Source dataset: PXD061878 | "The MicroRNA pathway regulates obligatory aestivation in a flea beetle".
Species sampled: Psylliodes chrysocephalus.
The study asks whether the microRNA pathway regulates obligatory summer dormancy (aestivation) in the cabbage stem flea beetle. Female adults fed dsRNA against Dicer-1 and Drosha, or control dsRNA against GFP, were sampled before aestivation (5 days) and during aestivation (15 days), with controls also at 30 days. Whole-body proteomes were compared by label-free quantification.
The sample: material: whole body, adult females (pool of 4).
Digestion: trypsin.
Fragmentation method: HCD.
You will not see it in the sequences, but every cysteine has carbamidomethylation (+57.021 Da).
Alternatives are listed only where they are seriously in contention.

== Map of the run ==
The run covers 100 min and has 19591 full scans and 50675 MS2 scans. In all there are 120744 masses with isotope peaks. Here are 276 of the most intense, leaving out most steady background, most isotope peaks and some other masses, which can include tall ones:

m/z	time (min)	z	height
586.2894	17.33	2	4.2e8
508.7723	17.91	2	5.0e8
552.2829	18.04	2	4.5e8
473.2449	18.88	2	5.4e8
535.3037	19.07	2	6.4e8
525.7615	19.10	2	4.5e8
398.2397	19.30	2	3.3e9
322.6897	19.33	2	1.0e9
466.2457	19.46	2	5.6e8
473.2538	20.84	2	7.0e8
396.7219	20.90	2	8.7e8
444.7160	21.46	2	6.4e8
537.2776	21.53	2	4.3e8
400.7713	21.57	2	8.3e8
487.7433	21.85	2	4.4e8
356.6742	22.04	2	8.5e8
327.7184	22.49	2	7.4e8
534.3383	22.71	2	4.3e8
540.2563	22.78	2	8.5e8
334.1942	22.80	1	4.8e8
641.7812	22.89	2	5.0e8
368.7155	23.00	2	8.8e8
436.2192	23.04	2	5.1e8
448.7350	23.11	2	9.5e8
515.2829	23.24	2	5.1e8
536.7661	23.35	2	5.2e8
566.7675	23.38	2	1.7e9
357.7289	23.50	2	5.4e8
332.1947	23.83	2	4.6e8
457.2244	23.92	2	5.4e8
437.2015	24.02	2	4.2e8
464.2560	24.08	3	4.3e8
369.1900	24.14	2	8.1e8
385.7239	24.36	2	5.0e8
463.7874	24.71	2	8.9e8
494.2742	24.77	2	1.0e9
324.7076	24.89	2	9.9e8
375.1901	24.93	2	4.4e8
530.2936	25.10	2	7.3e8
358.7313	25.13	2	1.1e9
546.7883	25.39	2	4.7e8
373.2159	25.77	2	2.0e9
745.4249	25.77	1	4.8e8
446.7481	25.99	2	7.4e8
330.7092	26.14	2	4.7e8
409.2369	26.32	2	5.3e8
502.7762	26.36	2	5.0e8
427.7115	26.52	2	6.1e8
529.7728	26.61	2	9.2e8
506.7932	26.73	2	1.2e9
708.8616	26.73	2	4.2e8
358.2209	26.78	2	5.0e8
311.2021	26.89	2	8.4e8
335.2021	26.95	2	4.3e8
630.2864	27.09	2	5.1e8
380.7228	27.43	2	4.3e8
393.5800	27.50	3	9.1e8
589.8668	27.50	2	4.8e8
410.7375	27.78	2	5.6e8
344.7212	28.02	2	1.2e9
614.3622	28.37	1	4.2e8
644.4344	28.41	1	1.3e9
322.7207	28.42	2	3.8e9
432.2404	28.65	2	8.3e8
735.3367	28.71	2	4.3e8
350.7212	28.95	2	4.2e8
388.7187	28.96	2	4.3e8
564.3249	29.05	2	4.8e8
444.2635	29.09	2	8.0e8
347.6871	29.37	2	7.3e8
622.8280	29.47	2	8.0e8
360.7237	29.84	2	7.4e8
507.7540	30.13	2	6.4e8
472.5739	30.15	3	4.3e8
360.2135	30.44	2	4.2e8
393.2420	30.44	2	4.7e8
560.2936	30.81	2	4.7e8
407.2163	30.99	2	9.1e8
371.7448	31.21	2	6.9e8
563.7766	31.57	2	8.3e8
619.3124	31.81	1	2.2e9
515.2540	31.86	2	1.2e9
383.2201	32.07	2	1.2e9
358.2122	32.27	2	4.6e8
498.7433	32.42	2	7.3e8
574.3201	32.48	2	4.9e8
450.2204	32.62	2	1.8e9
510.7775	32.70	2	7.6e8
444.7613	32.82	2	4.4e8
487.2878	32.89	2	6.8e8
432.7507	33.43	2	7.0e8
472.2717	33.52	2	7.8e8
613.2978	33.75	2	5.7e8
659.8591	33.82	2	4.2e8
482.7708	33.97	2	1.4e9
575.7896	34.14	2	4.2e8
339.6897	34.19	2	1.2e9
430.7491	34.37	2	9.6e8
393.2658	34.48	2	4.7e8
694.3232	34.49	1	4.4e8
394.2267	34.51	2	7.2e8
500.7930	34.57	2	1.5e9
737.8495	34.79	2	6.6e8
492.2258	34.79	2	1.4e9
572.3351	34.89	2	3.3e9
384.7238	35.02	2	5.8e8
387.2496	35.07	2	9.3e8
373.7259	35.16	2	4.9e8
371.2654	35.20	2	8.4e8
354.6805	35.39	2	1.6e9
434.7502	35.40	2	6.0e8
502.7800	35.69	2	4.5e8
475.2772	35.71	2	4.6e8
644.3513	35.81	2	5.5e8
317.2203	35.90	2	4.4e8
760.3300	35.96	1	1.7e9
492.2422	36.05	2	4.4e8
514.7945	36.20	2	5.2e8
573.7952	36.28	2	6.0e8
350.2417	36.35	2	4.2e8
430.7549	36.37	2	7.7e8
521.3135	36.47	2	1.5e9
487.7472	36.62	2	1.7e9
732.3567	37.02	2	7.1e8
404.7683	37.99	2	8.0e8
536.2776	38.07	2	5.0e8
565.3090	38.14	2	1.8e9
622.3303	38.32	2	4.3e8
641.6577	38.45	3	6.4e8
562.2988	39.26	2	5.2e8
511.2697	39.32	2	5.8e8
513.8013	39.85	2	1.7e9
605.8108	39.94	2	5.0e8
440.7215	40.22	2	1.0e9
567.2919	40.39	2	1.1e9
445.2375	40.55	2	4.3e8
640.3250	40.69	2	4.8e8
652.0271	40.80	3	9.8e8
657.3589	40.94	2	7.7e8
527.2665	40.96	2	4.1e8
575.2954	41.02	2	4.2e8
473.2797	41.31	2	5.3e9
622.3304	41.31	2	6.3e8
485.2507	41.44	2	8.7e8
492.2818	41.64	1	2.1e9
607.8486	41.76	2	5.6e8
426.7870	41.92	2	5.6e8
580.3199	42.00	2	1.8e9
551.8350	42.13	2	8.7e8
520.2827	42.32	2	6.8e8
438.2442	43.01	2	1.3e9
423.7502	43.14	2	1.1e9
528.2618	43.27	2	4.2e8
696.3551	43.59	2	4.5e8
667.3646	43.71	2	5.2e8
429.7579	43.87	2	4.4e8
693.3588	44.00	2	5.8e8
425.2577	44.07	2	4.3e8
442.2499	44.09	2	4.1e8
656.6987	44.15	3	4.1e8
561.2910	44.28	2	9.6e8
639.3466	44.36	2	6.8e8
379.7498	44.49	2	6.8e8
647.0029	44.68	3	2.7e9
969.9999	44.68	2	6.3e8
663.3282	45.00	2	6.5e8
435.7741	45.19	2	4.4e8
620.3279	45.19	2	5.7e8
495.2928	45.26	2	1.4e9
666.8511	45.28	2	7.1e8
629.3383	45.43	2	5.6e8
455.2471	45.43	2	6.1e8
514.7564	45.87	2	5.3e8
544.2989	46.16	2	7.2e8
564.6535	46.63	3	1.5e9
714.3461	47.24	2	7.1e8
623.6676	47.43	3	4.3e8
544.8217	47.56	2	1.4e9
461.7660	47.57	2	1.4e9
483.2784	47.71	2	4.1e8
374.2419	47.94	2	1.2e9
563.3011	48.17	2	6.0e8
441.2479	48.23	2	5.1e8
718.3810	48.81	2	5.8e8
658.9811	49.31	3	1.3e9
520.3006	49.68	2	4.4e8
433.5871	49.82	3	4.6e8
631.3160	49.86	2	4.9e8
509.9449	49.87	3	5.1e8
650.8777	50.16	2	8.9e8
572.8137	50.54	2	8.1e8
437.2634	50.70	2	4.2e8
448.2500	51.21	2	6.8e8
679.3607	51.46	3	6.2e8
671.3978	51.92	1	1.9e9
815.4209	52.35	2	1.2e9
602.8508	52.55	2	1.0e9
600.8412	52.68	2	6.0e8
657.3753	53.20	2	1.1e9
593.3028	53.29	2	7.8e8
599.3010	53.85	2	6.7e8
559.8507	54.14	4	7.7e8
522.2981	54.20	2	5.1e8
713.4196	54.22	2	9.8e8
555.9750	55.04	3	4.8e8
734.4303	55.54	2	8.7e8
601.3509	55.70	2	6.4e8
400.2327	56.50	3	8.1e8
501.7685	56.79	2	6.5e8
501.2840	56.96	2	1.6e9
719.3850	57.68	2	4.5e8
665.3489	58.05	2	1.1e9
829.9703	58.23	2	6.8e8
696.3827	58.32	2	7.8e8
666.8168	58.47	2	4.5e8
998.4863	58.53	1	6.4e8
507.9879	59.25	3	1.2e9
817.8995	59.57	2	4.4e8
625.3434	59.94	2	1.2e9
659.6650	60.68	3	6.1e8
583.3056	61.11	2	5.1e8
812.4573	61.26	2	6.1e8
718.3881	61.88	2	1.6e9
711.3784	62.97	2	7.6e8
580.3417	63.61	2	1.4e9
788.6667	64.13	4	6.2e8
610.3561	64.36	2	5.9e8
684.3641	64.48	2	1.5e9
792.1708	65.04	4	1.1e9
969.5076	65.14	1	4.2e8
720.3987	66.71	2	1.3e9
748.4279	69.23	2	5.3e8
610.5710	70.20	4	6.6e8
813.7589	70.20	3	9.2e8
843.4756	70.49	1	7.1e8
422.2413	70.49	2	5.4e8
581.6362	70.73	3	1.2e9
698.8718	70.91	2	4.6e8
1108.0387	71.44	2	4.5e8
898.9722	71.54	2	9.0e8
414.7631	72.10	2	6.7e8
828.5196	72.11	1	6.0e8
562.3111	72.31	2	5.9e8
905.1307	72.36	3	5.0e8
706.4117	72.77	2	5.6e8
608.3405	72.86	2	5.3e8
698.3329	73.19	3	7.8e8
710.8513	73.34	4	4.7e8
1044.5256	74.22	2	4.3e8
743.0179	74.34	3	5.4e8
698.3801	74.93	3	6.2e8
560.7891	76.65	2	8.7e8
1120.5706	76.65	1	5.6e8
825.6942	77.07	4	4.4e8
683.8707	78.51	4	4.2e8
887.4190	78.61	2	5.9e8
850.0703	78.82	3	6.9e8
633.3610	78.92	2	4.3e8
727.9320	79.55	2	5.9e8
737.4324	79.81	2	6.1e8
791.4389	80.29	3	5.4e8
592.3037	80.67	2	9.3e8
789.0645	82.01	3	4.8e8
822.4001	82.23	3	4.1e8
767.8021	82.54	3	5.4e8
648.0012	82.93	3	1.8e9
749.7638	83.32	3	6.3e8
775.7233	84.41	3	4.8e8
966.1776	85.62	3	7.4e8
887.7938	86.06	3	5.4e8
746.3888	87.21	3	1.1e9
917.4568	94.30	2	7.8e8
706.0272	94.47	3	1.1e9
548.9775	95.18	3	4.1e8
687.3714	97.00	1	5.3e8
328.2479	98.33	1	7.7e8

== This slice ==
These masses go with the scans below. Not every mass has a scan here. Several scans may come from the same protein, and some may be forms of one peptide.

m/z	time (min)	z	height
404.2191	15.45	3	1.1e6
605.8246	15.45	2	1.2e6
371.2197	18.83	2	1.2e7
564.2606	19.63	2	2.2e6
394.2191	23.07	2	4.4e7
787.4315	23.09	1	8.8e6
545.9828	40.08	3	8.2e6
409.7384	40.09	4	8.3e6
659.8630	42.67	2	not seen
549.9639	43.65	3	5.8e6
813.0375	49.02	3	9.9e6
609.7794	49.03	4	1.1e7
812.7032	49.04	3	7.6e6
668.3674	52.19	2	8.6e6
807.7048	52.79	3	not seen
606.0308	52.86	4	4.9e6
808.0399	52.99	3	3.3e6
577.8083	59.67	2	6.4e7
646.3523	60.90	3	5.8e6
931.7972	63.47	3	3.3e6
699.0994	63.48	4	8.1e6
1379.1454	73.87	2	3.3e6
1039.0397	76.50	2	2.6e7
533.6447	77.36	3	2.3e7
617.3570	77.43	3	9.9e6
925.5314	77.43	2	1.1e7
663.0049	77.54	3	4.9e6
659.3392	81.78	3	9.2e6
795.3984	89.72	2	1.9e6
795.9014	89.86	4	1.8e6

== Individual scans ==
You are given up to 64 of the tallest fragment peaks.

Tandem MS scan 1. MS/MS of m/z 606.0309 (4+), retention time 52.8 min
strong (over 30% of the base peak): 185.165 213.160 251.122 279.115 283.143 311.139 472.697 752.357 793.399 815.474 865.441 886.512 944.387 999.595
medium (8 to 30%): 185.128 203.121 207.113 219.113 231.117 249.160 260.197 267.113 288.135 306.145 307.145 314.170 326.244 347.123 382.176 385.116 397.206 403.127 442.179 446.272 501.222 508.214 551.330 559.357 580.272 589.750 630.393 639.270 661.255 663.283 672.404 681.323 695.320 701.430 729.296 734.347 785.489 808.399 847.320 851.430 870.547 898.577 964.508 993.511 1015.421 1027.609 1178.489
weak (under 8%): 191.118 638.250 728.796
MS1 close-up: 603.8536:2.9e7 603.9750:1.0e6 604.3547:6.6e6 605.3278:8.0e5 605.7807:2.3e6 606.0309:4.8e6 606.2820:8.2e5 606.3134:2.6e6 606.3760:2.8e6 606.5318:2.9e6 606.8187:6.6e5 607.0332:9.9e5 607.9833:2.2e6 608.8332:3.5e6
Ranked matches:
1. IAEHETALVMFYAPWCGHCK isolated at M+1	99%
Peak identities: 185.128 b2, 185.165 internal-LV-CO, 203.121 internal-VM-CO, 213.160 internal-LV, 231.117 internal-VM, 251.122 internal-MF-CO, 279.115 internal-MF, 283.143 internal-FY-CO, 307.145 y2, 311.139 internal-FY, 314.170 b3, 382.176 internal-FYA, 442.179 internal-MFY, 472.697 y7++, 501.222 y4, 508.214 y8++, 580.272 b5, 589.750 y9++, 638.250 internal-PWCGH, 661.255 y5, 663.283 y10++, 681.323 b6, 728.796 y11++, 729.296 y11++ isotope, 734.347 b7-H2O, 752.357 b7, 865.441 b8, 944.387 y7, 964.508 b9, 1015.421 y8, 1178.489 y9

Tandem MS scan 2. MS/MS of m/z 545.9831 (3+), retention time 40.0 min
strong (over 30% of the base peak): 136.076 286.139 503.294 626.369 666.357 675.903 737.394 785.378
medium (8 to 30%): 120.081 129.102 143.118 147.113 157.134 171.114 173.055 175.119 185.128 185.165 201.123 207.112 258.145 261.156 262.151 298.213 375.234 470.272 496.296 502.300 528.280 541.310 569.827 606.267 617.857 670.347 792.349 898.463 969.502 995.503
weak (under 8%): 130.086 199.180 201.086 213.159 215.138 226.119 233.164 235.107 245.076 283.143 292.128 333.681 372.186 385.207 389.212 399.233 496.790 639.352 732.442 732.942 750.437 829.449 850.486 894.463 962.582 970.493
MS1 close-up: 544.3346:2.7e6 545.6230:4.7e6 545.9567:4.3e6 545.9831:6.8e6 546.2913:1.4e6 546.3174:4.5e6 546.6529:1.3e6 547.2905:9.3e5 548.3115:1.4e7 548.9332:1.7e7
Ranked matches:
1. DGLVLFRPVHLQNK	99%
Peak identities: 120.081 immonium F, 129.102 y1-H2O, 130.086 y1-NH3, 147.113 y1, 173.055 b2, 258.145 a3, 261.156 y2, 286.139 b3, 372.186 y3-NH3, 385.207 b4, 389.212 y3, 496.296 y8++, 502.300 y4, 569.827 y9++, 617.857 y10-NH3++, 626.369 y10++, 639.352 y5, 675.903 y11++, 732.442 y12++, 732.942 y12++ isotope
Probably mixed in: RIEAAEDIAYQLSR (3+, m/z 545.62): 175.119 y1, 262.151 y2, 375.234 y3, 399.233 b3, 470.272 b4, 503.294 y4, 541.310 b5, 666.357 y5, 670.347 b6, 737.394 y6, 785.378 b7, 898.463 b8, 969.502 b9

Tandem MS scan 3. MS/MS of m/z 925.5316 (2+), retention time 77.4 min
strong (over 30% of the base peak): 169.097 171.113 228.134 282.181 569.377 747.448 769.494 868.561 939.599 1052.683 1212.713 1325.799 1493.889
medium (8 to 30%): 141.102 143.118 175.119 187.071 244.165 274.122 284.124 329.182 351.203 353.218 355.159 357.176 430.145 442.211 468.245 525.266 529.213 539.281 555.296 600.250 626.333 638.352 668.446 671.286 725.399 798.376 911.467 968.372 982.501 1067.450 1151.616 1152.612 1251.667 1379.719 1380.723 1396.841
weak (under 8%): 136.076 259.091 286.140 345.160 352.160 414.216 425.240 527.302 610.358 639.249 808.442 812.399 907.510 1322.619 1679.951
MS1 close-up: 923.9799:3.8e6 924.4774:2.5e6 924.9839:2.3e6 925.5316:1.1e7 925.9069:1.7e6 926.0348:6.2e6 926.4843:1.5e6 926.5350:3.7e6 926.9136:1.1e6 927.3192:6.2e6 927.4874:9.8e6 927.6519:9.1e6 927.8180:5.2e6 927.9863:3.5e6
Ranked matches:
1. AVGEPALCLAVTVPLAIR	99%
Peak identities: 141.102 internal-PA-CO, 143.118 a2, 169.097 internal-PA, 171.113 b2, 175.119 y1, 187.071 internal-GE, 228.134 b3, 274.122 internal-LC, 282.181 internal-PAL, 284.124 internal-GEP, 286.140 internal-VGE, 329.182 a4, 345.160 internal-ALC, 355.159 internal-GEPA, 357.176 b4, 442.211 internal-PALC, 525.266 b6, 555.296 internal-PALCL, 569.377 y5, 610.358 a7, 626.333 internal-PALCLA, 638.352 b7, 668.446 y6, 747.448 y14++, 769.494 y7, 798.376 b8, 868.561 y8, 911.467 b9, 939.599 y9, 982.501 b10, 1052.683 y10, 1212.713 y11, 1325.799 y12, 1396.841 y13, 1493.889 y14, 1679.951 y16

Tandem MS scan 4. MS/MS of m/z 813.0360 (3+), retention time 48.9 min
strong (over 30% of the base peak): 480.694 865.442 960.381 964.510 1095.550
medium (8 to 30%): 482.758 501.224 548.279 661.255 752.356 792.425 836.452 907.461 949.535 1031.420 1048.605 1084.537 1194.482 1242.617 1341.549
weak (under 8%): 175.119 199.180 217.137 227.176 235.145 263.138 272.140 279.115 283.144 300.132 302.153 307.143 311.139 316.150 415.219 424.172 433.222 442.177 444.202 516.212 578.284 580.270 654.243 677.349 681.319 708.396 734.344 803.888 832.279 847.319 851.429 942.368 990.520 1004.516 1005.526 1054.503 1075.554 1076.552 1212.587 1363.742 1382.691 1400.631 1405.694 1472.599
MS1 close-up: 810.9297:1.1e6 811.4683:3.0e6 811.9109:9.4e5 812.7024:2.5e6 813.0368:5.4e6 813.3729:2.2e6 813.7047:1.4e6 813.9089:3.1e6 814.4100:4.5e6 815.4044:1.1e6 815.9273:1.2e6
Ranked matches:
1. IAEHETALVMFYAP(+15.99)WCGHCK isolated at M+1	90%
2. IAEHETALVMFYAPW(+15.99)CGHCK isolated at M+1	5%
Peak identities for the leading candidate: 272.140 internal-P(+15.99)W-CO, 279.115 internal-MF, 283.144 internal-FY-CO, 300.132 internal-P(+15.99)W, 307.143 y2, 311.139 internal-FY, 415.219 internal-ETAL, 424.172 y6++, 433.222 b8++, 442.177 internal-MFY, 444.202 y3, 480.694 y7++, 482.758 b9++, 501.224 y4, 516.212 y8++, 548.279 b10++, 580.270 b5, 654.243 internal-P(+15.99)WCGH, 661.255 y5, 681.319 b6, 734.344 b7-H2O, 752.356 b7, 865.442 b8, 960.381 y7, 964.510 b9, 1031.420 y8, 1095.550 b10, 1194.482 y9, 1242.617 b11, 1341.549 y10, 1472.599 y11

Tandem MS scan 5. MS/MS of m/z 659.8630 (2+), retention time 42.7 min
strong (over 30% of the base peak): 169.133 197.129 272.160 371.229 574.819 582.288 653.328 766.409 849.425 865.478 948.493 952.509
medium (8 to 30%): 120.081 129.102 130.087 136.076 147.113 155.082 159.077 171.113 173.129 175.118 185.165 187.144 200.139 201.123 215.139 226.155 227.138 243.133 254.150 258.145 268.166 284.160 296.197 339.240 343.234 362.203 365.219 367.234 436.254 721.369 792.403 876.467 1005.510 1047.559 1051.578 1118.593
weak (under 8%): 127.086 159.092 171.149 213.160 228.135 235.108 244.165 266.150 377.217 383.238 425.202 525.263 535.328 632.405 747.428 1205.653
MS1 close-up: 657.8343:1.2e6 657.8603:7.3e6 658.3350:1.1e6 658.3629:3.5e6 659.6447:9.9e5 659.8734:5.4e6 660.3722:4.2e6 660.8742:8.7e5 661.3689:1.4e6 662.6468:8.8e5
Ranked matches:
1. TGLVVGANMTLSR	98%
Peak identities: 159.077 b2, 175.118 y1, 228.135 internal-VGA, 244.165 a3, 254.150 b3-H2O, 272.160 b3, 343.234 a4, 371.229 b4, 721.369 y6, 792.403 y7, 849.425 y8, 948.493 y9, 1047.559 y10
Probably mixed in: LGPVSVIAGYSQK (2+, m/z 659.87): 147.113 y1, 171.113 b2, 268.166 b3, 362.203 y3, 367.234 b4, 525.263 y4, 582.288 y5, 653.328 y6, 766.409 y7, 865.478 y8, 952.509 y9, 1051.578 y10, 1205.653 y12

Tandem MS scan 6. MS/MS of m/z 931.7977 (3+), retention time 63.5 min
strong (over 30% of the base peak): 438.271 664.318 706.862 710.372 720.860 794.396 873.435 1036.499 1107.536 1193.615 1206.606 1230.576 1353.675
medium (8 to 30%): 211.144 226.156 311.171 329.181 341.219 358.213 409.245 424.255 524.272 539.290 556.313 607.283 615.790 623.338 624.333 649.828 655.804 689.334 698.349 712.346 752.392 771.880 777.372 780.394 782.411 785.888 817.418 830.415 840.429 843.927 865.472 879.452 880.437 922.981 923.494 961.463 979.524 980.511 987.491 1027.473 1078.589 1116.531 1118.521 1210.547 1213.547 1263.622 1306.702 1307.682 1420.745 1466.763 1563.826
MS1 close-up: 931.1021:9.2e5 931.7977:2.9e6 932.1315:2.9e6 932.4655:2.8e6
Ranked matches:
1. KPDNKQEFENPLFVAYYSVDYVK	99%
Peak identities: 211.144 internal-PL, 226.156 b2, 358.213 internal-PLF, 409.245 y3, 524.272 y4, 607.283 b10-NH3++, 615.790 b10++, 623.338 y5, 655.804 b11-NH3++, 664.318 b11++, 710.372 y6, 712.346 b12-NH3++, 720.860 b12++, 782.411 y13++, 785.888 b13-NH3++, 794.396 b13++, 840.429 b7, 843.927 b14++, 873.435 y7, 879.452 b15++, 987.491 b8, 1036.499 y8, 1107.536 y9, 1116.531 b9, 1206.606 y10, 1213.547 b10-NH3, 1230.576 b10, 1353.675 y11, 1466.763 y12

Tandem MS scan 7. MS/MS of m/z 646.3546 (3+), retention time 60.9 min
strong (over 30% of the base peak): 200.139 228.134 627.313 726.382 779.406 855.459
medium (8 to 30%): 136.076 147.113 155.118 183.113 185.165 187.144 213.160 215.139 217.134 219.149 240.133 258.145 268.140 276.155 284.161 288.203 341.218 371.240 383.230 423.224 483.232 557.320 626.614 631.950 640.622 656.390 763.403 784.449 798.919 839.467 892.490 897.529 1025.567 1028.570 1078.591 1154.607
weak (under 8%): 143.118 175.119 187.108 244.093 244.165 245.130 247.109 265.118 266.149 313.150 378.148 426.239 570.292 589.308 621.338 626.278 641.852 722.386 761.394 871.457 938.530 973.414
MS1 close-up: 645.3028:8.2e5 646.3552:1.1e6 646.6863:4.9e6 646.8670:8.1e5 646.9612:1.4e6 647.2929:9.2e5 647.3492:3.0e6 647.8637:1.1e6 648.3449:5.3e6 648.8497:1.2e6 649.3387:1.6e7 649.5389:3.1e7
Ranked matches:
1. NLLANEKESVLVGFFEK	90%
Peak identities: 147.113 y1, 185.165 internal-VL-CO, 187.108 internal-SV, 200.139 a2, 213.160 internal-VL, 228.134 b2, 244.093 internal-NE, 258.145 y2-H2O, 276.155 y2, 341.218 b3, 423.224 y3, 570.292 y4, 627.313 y5, 641.852 y11++, 726.382 y6, 763.403 y13++, 798.919 y14++, 839.467 y7, 855.459 y15++, 938.530 y8, 1025.567 y9, 1154.607 y10

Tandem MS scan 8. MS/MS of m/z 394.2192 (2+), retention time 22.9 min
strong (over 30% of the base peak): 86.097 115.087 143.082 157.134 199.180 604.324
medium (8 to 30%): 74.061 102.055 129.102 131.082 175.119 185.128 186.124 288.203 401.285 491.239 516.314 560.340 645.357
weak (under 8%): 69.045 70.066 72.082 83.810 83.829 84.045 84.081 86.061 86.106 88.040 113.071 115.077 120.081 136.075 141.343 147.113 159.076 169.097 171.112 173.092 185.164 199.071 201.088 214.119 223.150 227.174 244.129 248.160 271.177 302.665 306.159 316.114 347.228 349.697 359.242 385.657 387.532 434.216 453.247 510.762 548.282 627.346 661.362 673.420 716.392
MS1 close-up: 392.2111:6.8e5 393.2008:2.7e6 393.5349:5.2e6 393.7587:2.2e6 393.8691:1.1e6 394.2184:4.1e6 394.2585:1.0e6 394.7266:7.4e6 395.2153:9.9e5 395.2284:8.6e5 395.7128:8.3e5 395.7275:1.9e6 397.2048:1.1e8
Ranked matches:
1. AAEDLLR	99%
Peak identities: 84.045 immonium E-H2O, 86.097 immonium L/I, 88.040 immonium D, 102.055 immonium E, 115.087 a2, 143.082 b2, 173.092 internal-AE-CO, 175.119 y1, 199.180 internal-LL-CO, 201.088 internal-AE, 227.174 internal-LL, 244.129 a3, 271.177 y2-NH3, 288.203 y2, 316.114 internal-AED, 349.697 y6-H2O++, 401.285 y3, 516.314 y4, 627.346 y5-H2O, 645.357 y5, 716.392 y6

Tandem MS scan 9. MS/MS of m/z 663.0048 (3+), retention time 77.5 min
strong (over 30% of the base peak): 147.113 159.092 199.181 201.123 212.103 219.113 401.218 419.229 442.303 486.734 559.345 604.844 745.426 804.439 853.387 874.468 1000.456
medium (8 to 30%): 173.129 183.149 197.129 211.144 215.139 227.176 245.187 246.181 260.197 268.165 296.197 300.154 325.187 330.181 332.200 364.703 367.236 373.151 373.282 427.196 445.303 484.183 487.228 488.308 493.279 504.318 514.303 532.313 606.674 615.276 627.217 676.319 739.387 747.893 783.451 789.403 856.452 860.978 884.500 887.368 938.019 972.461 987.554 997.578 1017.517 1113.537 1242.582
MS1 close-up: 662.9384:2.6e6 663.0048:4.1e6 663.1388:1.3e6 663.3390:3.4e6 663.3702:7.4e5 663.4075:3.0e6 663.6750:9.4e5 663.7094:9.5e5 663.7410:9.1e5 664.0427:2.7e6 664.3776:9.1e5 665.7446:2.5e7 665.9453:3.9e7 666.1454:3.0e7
Ranked matches:
1. IIEHMNDFLEWADIIK	99%
Peak identities: 147.113 y1, 159.092 immonium W, 199.181 a2, 227.176 b2, 260.197 y2, 300.154 internal-ADI, 364.703 y6-NH3++, 373.151 internal-WAD, 373.282 y3, 427.196 b7++, 488.308 y4, 493.279 b4, 559.345 y5, 745.426 y6, 853.387 b7, 856.452 y7-H2O, 874.468 y7, 972.461 a8, 987.554 y8, 1000.456 b8, 1113.537 b9, 1242.582 b10
Probably mixed in: LGPILQVLHEVLNCNIR (3+, m/z 663.37): 268.165 b3, 676.319 y5, 789.403 y6, 1017.517 y8

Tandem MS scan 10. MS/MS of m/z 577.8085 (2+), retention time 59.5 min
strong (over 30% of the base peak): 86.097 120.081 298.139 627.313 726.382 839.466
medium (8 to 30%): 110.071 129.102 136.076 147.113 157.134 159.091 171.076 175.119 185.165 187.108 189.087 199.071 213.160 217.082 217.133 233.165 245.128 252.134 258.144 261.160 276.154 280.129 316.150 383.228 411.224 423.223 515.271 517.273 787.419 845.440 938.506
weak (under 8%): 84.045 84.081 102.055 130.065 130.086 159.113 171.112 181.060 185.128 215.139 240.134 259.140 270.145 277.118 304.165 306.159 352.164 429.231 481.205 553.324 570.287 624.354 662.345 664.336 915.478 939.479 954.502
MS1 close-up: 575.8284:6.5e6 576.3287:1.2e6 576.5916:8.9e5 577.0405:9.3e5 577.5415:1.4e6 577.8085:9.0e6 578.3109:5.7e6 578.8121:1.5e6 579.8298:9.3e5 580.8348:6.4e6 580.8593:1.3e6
Relative to scan 7, the neutral mass is about 782.44 Da lighter. The peaks in common include that scan's y1, y2, y3, y4, y5, y6 and y7.
Ranked matches:
1. ESVLVGFFEK	99%
Peak identities: 84.045 immonium E-H2O, 84.081 immonium K-NH3, 86.097 immonium L/I, 102.055 a1, 120.081 immonium F, 129.102 y1-H2O, 130.086 y1-NH3, 147.113 y1, 159.113 internal-SV-CO, 185.165 internal-VL-CO, 187.108 internal-SV, 189.087 a2, 199.071 b2-H2O, 213.160 internal-VL, 217.082 b2, 258.144 y2-H2O, 276.154 y2, 277.118 internal-FE, 298.139 b3-H2O, 304.165 internal-VGF, 316.150 b3, 352.164 internal-GFF, 411.224 b4-H2O, 423.223 y3, 429.231 b4, 481.205 internal-GFFE, 570.287 y4, 627.313 y5, 726.382 y6, 839.466 y7
Probably mixed in: LFVALTGIQYAGAHLR (3+, m/z 577.33): 175.119 y1, 261.160 b2, 553.324 y5, 624.354 y6, 787.419 y7, 915.478 y8

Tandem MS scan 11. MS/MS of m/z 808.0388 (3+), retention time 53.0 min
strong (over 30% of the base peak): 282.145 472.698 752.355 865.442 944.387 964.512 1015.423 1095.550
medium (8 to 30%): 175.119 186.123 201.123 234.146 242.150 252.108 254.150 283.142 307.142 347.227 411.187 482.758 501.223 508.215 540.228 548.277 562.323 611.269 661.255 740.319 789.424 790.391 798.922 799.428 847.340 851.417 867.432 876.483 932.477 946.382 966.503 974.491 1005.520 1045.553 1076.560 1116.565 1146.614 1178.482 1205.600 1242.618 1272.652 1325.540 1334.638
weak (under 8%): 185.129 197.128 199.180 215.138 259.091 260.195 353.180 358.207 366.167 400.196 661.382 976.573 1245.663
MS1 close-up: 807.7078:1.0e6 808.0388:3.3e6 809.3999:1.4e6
Ranked matches:
1. IAEHETALVMFYAPWCGHCK isolated at M+2	99%
Peak identities: 185.129 b2, 307.142 y2, 472.698 y7++, 482.758 b9++, 501.223 y4, 508.215 y8++, 548.277 b10++, 661.255 y5, 752.355 b7, 847.340 y6, 865.442 b8, 944.387 y7, 964.512 b9, 1015.423 y8, 1095.550 b10, 1178.482 y9, 1242.618 b11, 1325.540 y10

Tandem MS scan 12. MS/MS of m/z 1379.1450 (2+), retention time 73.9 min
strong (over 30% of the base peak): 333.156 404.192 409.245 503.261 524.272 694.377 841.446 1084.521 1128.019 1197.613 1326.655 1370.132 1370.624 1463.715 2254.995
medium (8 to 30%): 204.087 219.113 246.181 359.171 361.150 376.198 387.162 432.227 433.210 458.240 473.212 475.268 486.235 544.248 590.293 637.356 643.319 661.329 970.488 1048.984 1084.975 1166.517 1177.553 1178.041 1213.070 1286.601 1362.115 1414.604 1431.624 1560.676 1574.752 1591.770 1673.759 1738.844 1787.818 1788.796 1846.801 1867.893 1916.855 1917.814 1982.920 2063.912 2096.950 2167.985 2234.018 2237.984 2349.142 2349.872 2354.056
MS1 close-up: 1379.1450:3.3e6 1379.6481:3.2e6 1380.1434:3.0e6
Ranked matches:
1. ANFAVSANDEFQHELNEFGLDYVK	99%
Peak identities: 219.113 internal-FA, 246.181 y2, 333.156 b3, 376.198 a4, 387.162 b4-NH3, 404.192 b4, 409.245 y3, 432.227 internal-NFAV, 433.210 internal-FGLD, 475.268 a5, 486.235 b5-NH3, 503.261 b5, 524.272 y4, 590.293 b6, 637.356 y5, 643.319 b7-H2O, 661.329 b7, 694.377 y6, 841.446 y7, 970.488 y8, 1048.984 y17++, 1084.521 y9, 1128.019 y19++, 1166.517 b11, 1177.553 y20++, 1197.613 y10, 1213.070 y21++, 1286.601 y22++, 1326.655 y11, 1370.132 parent-H2O++, 1370.624 parent-NH3++, 1414.604 b13-NH3, 1431.624 b13, 1463.715 y12, 1560.676 b14, 1574.752 y13-NH3, 1591.770 y13, 1673.759 b15, 1738.844 y14, 1787.818 b16, 1867.893 y15, 1916.855 b17, 1982.920 y16, 2063.912 b18, 2096.950 y17, 2167.985 y18, 2234.018 b20, 2237.984 y19-NH3

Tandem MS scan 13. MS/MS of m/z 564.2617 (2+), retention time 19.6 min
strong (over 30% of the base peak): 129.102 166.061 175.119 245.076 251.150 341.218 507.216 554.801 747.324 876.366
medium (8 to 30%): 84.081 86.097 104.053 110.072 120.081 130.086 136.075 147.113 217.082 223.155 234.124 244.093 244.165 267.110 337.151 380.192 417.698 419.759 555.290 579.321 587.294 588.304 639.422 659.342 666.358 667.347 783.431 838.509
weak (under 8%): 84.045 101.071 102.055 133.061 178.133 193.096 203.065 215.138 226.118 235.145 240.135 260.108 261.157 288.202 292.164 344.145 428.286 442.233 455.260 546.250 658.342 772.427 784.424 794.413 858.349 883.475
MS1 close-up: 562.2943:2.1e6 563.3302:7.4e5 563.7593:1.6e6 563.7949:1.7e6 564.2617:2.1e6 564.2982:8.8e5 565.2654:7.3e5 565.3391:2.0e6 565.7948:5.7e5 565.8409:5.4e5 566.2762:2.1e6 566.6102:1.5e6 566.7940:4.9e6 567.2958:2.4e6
Ranked matches:
1. SDMQSAAYVR	90%
Peak identities: 84.045 immonium Q-NH3, 101.071 immonium Q, 104.053 immonium M, 136.075 immonium Y, 175.119 y1, 203.065 b2, 579.321 y5, 666.358 y6, 794.413 y7

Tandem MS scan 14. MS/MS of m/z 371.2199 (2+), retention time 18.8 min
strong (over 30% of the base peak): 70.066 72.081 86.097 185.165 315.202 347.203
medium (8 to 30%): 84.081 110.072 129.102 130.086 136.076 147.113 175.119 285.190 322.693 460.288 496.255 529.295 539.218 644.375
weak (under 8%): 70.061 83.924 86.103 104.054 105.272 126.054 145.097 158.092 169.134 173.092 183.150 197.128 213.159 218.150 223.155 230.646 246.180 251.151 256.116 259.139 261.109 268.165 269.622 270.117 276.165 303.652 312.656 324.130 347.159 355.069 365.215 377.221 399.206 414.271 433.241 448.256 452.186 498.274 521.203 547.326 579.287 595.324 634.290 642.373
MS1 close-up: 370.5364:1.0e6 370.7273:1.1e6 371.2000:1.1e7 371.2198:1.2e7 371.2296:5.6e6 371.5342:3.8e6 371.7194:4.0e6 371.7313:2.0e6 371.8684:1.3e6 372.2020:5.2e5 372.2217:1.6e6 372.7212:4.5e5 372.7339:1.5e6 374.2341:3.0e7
Ranked matches:
1. PPVAMVK	99%
Peak identities: 70.066 immonium P, 72.081 immonium V, 84.081 immonium K-NH3, 104.054 immonium M, 129.102 y1-H2O, 130.086 y1-NH3, 147.113 y1, 169.134 internal-PV-CO, 197.128 internal-PV, 246.180 y2, 268.165 internal-PVA, 276.165 b3-H2O, 322.693 y6++, 347.203 b4-H2O, 365.215 b4, 377.221 y3, 399.206 internal-PVAM, 448.256 y4, 496.255 b5, 498.274 internal-PVAMV, 547.326 y5, 595.324 b6, 644.375 y6

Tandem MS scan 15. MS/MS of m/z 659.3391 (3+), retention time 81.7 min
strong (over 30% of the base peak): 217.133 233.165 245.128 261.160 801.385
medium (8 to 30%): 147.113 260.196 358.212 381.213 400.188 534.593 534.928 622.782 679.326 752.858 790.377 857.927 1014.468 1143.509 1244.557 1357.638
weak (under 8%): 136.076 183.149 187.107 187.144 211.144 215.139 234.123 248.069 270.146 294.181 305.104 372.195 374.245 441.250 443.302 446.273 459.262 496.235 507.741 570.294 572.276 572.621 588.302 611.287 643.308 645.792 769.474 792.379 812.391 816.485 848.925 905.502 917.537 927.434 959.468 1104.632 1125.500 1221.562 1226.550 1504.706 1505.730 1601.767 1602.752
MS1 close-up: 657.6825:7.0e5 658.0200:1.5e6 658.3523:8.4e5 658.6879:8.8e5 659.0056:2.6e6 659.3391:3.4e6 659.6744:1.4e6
Ranked matches:
1. IFLPFLTESHFFDSFK isolated at M+1	99%
Peak identities: 147.113 y1, 183.149 internal-LP-CO, 187.144 internal-LT-CO, 211.144 internal-LP, 215.139 internal-LT, 217.133 internal-PF-CO, 233.165 a2, 245.128 internal-PF, 261.160 b2, 294.181 y2, 358.212 internal-FLP, 374.245 b3, 381.213 y3, 459.262 internal-PFLT, 496.235 y4, 507.741 y8++, 534.593 y13+++, 534.928 y13+++ isotope, 588.302 internal-PFLTE, 622.782 y10++, 643.308 y5, 679.326 y11++, 752.858 y12++, 790.377 y6, 792.379 y13-H2O++, 801.385 y13++, 848.925 y14-H2O++, 857.927 y14++, 927.434 y7, 1014.468 y8, 1125.500 y9-H2O, 1143.509 y9, 1226.550 y10-H2O, 1244.557 y10, 1357.638 y11, 1504.706 y12, 1601.767 y13

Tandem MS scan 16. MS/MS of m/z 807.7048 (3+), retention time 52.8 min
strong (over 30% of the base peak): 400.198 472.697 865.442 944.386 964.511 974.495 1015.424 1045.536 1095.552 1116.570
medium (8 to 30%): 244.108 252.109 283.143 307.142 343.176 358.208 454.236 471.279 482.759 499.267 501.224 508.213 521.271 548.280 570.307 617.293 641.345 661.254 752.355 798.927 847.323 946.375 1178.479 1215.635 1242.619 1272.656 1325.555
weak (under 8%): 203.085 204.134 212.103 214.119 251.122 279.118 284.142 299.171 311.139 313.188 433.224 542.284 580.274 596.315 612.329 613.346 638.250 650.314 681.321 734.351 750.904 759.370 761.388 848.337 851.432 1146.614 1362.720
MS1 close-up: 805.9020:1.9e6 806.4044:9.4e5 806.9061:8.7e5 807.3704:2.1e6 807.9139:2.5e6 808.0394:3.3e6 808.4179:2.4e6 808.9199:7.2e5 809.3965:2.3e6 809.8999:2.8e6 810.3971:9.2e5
Ranked matches:
1. IAEHETALVMFYAPWCGHCK isolated at M+1	99%
Peak identities: 251.122 internal-MF-CO, 279.118 internal-MF, 283.143 internal-FY-CO, 307.142 y2, 311.139 internal-FY, 433.224 b8++, 472.697 y7++, 482.759 b9++, 501.224 y4, 508.213 y8++, 548.280 b10++, 580.274 b5, 638.250 internal-PWCGH, 661.254 y5, 681.321 b6, 734.351 b7-H2O, 752.355 b7, 865.442 b8, 944.386 y7, 964.511 b9, 1015.424 y8, 1095.552 b10, 1178.479 y9, 1242.619 b11, 1325.555 y10

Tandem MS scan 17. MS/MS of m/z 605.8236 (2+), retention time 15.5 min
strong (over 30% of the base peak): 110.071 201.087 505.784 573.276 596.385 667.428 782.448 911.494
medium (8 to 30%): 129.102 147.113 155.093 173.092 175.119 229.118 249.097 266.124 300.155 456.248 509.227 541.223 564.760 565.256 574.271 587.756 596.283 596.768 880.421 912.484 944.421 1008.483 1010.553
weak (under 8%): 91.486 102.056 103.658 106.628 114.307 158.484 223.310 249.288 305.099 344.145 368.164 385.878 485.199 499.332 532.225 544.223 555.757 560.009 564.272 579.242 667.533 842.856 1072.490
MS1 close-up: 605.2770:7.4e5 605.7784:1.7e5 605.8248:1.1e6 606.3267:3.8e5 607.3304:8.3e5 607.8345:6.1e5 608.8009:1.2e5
Ranked matches:
1. AEVEDAPPVKR	99%
Peak identities: 102.056 immonium E, 173.092 a2, 175.119 y1, 201.087 b2, 229.118 internal-EV, 300.155 b3, 344.145 internal-VED, 456.248 y8++, 499.332 y4, 505.784 y9++, 544.223 b5, 596.385 y5, 667.428 y6, 782.448 y7, 911.494 y8, 1010.553 y9

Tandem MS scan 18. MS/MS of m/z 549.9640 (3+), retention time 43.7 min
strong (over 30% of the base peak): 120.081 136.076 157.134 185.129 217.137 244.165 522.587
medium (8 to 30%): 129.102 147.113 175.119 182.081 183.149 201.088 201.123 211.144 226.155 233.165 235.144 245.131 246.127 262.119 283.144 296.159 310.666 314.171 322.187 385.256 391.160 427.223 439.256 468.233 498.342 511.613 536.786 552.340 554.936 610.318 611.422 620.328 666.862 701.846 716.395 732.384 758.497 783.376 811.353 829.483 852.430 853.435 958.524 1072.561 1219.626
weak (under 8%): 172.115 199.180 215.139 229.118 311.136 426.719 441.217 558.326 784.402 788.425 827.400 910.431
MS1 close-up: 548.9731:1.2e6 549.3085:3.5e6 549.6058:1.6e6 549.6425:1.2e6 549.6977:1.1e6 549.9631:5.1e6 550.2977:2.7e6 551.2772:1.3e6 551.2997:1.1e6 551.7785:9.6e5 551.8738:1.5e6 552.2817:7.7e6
Ranked matches:
1. AIMLFNELSEQKPK	99%
Peak identities: 120.081 immonium F, 129.102 y1-H2O, 147.113 y1, 157.134 a2, 185.129 b2, 226.155 y2-H2O, 244.165 y2, 391.160 internal-FNE, 536.786 y9++, 610.318 y10++, 666.862 y11++, 716.395 y6, 732.384 y12++, 829.483 y7, 958.524 y8, 1072.561 y9, 1219.626 y10

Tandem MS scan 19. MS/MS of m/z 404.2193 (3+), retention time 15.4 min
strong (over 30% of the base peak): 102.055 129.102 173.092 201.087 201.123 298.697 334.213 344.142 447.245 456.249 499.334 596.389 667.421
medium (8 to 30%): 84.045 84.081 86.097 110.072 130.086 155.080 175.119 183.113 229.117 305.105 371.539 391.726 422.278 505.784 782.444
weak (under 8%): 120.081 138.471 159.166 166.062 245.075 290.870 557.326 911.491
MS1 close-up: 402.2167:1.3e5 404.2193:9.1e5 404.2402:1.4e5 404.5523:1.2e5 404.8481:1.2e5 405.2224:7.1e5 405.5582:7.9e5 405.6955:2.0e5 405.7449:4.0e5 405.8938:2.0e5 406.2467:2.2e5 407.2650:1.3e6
The same neutral mass as scan 17, at another charge and at about the same time. The peaks in common include that scan's y1, y4, y5, y6, y7, y8, y8++ and y9++.
Ranked matches:
1. AEVEDAPPVKR	99%
Peak identities: 84.045 immonium E-H2O, 84.081 immonium K-NH3, 102.055 immonium E, 173.092 a2, 175.119 y1, 201.087 b2, 201.123 internal-EV-CO, 229.117 internal-EV, 245.075 internal-ED, 298.697 y5++, 334.213 y6++, 344.142 internal-VED, 391.726 y7++, 422.278 internal-PPVK, 447.245 y8-H2O++, 456.249 y8++, 499.334 y4, 505.784 y9++, 596.389 y5, 667.421 y6, 782.444 y7, 911.491 y8

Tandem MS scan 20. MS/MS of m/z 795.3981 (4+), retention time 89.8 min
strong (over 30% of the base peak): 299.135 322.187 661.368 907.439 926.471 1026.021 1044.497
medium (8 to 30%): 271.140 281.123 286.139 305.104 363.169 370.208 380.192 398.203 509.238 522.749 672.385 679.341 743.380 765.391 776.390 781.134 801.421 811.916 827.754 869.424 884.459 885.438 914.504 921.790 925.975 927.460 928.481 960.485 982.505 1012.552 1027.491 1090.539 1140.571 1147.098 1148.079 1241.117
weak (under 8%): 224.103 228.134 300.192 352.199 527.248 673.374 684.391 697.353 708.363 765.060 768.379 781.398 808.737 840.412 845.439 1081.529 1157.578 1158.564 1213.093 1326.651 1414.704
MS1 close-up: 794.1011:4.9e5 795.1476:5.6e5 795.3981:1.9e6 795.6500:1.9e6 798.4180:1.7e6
Ranked matches:
1. GPGSVEGLGMLESILDHAASVIHMDPLEFR isolated at M+1	99%
Peak identities: 228.134 internal-GLG, 271.140 a4, 281.123 b4-H2O, 286.139 internal-VEG, 299.135 b4, 300.192 internal-SVI, 322.187 y2, 370.208 a5, 380.192 b5-H2O, 398.203 b5, 509.238 b6-H2O, 522.749 y8++, 527.248 b6, 661.368 y5, 679.341 b8-H2O, 697.353 b8, 743.380 y13++, 765.060 y20+++, 765.391 y20+++ isotope, 776.390 y6, 808.737 y21+++, 811.916 y14++, 827.754 y22+++, 869.424 y15++, 884.459 y24+++, 907.439 y7, 925.975 y16++, 926.471 y16++ isotope, 927.460 y25+++, 960.485 y26+++, 982.505 y17++, 1026.021 y18++, 1044.497 y8, 1081.529 y19-H2O++, 1090.539 y19++, 1147.098 y20++, 1157.578 y9, 1241.117 y22++, 1326.651 y11-NH3, 1414.704 y12

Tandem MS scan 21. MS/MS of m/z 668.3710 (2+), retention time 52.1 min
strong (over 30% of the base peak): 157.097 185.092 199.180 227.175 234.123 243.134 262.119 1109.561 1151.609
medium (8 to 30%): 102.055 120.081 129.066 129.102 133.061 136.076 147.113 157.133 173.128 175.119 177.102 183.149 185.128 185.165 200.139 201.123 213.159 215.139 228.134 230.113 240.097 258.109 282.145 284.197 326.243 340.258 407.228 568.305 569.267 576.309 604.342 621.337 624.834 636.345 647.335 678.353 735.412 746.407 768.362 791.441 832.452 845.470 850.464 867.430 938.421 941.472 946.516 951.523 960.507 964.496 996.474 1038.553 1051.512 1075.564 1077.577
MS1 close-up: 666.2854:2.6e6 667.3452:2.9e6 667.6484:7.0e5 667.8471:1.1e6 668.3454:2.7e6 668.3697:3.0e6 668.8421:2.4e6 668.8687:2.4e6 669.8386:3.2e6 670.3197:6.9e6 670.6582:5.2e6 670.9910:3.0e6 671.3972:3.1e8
Ranked matches:
1. LSPSTTLNSFLR	80%
2. anything else	20%
Peak identities: 120.081 immonium F, 173.128 a2, 175.119 y1, 201.123 b2, 568.305 y10++, 636.345 y5, 832.452 y7-H2O, 850.464 y7, 951.523 y8, 1038.553 y9

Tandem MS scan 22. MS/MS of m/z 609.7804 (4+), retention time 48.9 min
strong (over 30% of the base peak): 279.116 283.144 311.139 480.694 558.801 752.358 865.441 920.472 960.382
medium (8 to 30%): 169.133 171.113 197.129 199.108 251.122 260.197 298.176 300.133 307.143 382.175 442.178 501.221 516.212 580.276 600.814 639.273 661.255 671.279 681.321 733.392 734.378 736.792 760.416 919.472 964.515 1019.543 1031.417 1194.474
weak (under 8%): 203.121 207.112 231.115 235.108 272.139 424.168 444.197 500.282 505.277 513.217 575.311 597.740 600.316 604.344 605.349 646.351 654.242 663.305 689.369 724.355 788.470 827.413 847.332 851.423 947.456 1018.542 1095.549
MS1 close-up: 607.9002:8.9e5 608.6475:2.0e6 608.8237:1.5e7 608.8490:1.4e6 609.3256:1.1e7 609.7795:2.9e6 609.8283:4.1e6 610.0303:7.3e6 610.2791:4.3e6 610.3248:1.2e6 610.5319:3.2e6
Ranked matches:
1. IAEHETALVMFYAP(+15.99)WCGHCK	85%
2. IAEHETALVMFYAPW(+15.99)CGHCK	10%
Peak identities for the leading candidate: 203.121 internal-VM-CO, 207.112 internal-YA-CO, 231.115 internal-VM, 235.108 internal-YA, 251.122 internal-MF-CO, 272.139 internal-P(+15.99)W-CO, 279.116 internal-MF, 283.144 internal-FY-CO, 300.133 internal-P(+15.99)W, 307.143 y2, 311.139 internal-FY, 382.175 internal-FYA, 424.168 y6++, 442.178 internal-MFY, 444.197 y3, 480.694 y7++, 501.221 y4, 513.217 internal-MFYA, 516.212 y8++, 580.276 b5, 597.740 y9++, 654.242 internal-P(+15.99)WCGH, 661.255 y5, 663.305 b6-H2O, 671.279 y10++, 681.321 b6, 736.792 y11++, 752.358 b7, 847.332 y6, 865.441 b8, 960.382 y7, 964.515 b9, 1031.417 y8, 1095.549 b10, 1194.474 y9
Probably mixed in: TPVWEVNMIK (2+, m/z 608.82): 199.108 b2, 260.197 y2, 298.176 b3, 505.277 y4, 604.344 y5, 733.392 y6, 919.472 y7, 1018.542 y8

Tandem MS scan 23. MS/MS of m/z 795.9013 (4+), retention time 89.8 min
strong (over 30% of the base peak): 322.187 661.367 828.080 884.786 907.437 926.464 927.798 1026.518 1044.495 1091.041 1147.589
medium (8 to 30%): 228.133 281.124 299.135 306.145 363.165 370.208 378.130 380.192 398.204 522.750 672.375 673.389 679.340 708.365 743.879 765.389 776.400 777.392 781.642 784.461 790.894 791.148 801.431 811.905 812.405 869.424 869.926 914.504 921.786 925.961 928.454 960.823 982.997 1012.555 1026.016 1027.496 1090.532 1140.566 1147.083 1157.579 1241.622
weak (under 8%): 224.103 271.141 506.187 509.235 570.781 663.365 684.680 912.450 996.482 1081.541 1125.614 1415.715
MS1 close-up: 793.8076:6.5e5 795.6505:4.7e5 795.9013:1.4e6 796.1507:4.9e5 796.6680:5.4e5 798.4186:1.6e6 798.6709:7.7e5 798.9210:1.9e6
Ranked matches:
1. GPGSVEGLGMLESILDHAASVIHMDPLEFR isolated at M+3	90%
Peak identities: 228.133 internal-GLG, 271.141 a4, 281.124 b4-H2O, 299.135 b4, 322.187 y2, 370.208 a5, 380.192 b5-H2O, 398.204 b5, 509.235 b6-H2O, 522.750 y8++, 570.781 y9-NH3++, 661.367 y5, 679.340 b8-H2O, 776.400 y6, 790.894 parent-NH3++++, 791.148 parent-NH3++++ isotope, 811.905 y14++, 812.405 y14++ isotope, 869.424 y15++, 869.926 y15++ isotope, 907.437 y7, 925.961 y16++, 926.464 y16++ isotope, 1026.016 y18++, 1026.518 y18++ isotope, 1044.495 y8, 1081.541 y19-H2O++, 1147.083 y20++, 1147.589 y20++ isotope, 1157.579 y9

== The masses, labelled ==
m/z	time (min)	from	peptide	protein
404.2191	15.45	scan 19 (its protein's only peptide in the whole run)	AEVEDAPPVKR	BZIP domain-containing protein (A0A9P0GA33) (rests on one peptide)
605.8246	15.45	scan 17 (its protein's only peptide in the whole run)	AEVEDAPPVKR	BZIP domain-containing protein (A0A9P0GA33) (rests on one peptide)
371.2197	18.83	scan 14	PPVAMVK	Protein disulfide-isomerase (A0A9P0CMB4)
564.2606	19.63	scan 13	SDMQSAAYVR	Indole-3-acetaldehyde oxidase (A0A9P0D117)
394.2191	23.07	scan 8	AAEDLLR	Protein disulfide-isomerase (A0A9P0CMB4)
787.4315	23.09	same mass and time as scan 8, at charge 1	AAEDLLR	Protein disulfide-isomerase (A0A9P0CMB4)
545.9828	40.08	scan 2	DGLVLFRPVHLQNK	Protein disulfide-isomerase (A0A9P0CMB4)
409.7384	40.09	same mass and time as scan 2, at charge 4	DGLVLFRPVHLQNK	Protein disulfide-isomerase (A0A9P0CMB4)
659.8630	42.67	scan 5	TGLVVGANMTLSR	Indole-3-acetaldehyde oxidase (A0A9P0D117)
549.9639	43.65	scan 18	AIMLFNELSEQKPK	Indole-3-acetaldehyde oxidase (A0A9P0D117)
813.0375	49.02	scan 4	IAEHETALVMFYAP(+15.99)WCGHCK isolated at M+1 (site uncertain)	Protein disulfide-isomerase (A0A9P0CMB4)
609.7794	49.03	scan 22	IAEHETALVMFYAP(+15.99)WCGHCK (site uncertain)	Protein disulfide-isomerase (A0A9P0CMB4)
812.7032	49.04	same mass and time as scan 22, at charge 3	IAEHETALVMFYAP(+15.99)WCGHCK (site uncertain)	Protein disulfide-isomerase (A0A9P0CMB4)
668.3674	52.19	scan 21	LSPSTTLNSFLR (uncertain)	Indole-3-acetaldehyde oxidase (A0A9P0D117), if the peptide is right
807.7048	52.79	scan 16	IAEHETALVMFYAPWCGHCK isolated at M+1	Protein disulfide-isomerase (A0A9P0CMB4)
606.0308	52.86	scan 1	IAEHETALVMFYAPWCGHCK isolated at M+1	Protein disulfide-isomerase (A0A9P0CMB4)
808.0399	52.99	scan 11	IAEHETALVMFYAPWCGHCK isolated at M+2	Protein disulfide-isomerase (A0A9P0CMB4)
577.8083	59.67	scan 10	ESVLVGFFEK	Protein disulfide-isomerase (A0A9P0CMB4)
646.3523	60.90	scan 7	NLLANEKESVLVGFFEK	Protein disulfide-isomerase (A0A9P0CMB4)
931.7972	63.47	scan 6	KPDNKQEFENPLFVAYYSVDYVK	Protein disulfide-isomerase (A0A9P0CMB4)
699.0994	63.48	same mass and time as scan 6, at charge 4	KPDNKQEFENPLFVAYYSVDYVK	Protein disulfide-isomerase (A0A9P0CMB4)
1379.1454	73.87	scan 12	ANFAVSANDEFQHELNEFGLDYVK	Protein disulfide-isomerase (A0A9P0CMB4)
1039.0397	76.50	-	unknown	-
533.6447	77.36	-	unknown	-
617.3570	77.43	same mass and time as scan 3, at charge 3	AVGEPALCLAVTVPLAIR	Indole-3-acetaldehyde oxidase (A0A9P0D117)
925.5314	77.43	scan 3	AVGEPALCLAVTVPLAIR	Indole-3-acetaldehyde oxidase (A0A9P0D117)
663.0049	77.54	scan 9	IIEHMNDFLEWADIIK	Indole-3-acetaldehyde oxidase (A0A9P0D117)
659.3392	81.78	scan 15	IFLPFLTESHFFDSFK isolated at M+1	Indole-3-acetaldehyde oxidase (A0A9P0D117)
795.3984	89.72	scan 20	GPGSVEGLGMLESILDHAASVIHMDPLEFR isolated at M+1	Indole-3-acetaldehyde oxidase (A0A9P0D117)
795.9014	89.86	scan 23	GPGSVEGLGMLESILDHAASVIHMDPLEFR isolated at M+3	Indole-3-acetaldehyde oxidase (A0A9P0D117)

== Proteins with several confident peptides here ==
- Scans 1, 2, 4, 6, 7, 8, 10, 11, 12, 14, 16 and 22: 8 peptides of Protein disulfide-isomerase (PSYICH_LOCUS4166, A0A9P0CMB4). These scans cover residues 35-54, 63-69, 72-78, 144-160, 197-210, 243-265 and 288-311 of its 491 residues.
- Scans 3, 5, 9, 13, 15, 18, 20 and 23: 7 peptides of Indole-3-acetaldehyde oxidase (PSYICH_LOCUS9388, A0A9P0D117). These scans cover residues 307-333, 416-431, 905-944, 953-968 and 1235-1252 of its 1294 residues. Scan 21 may belong here too.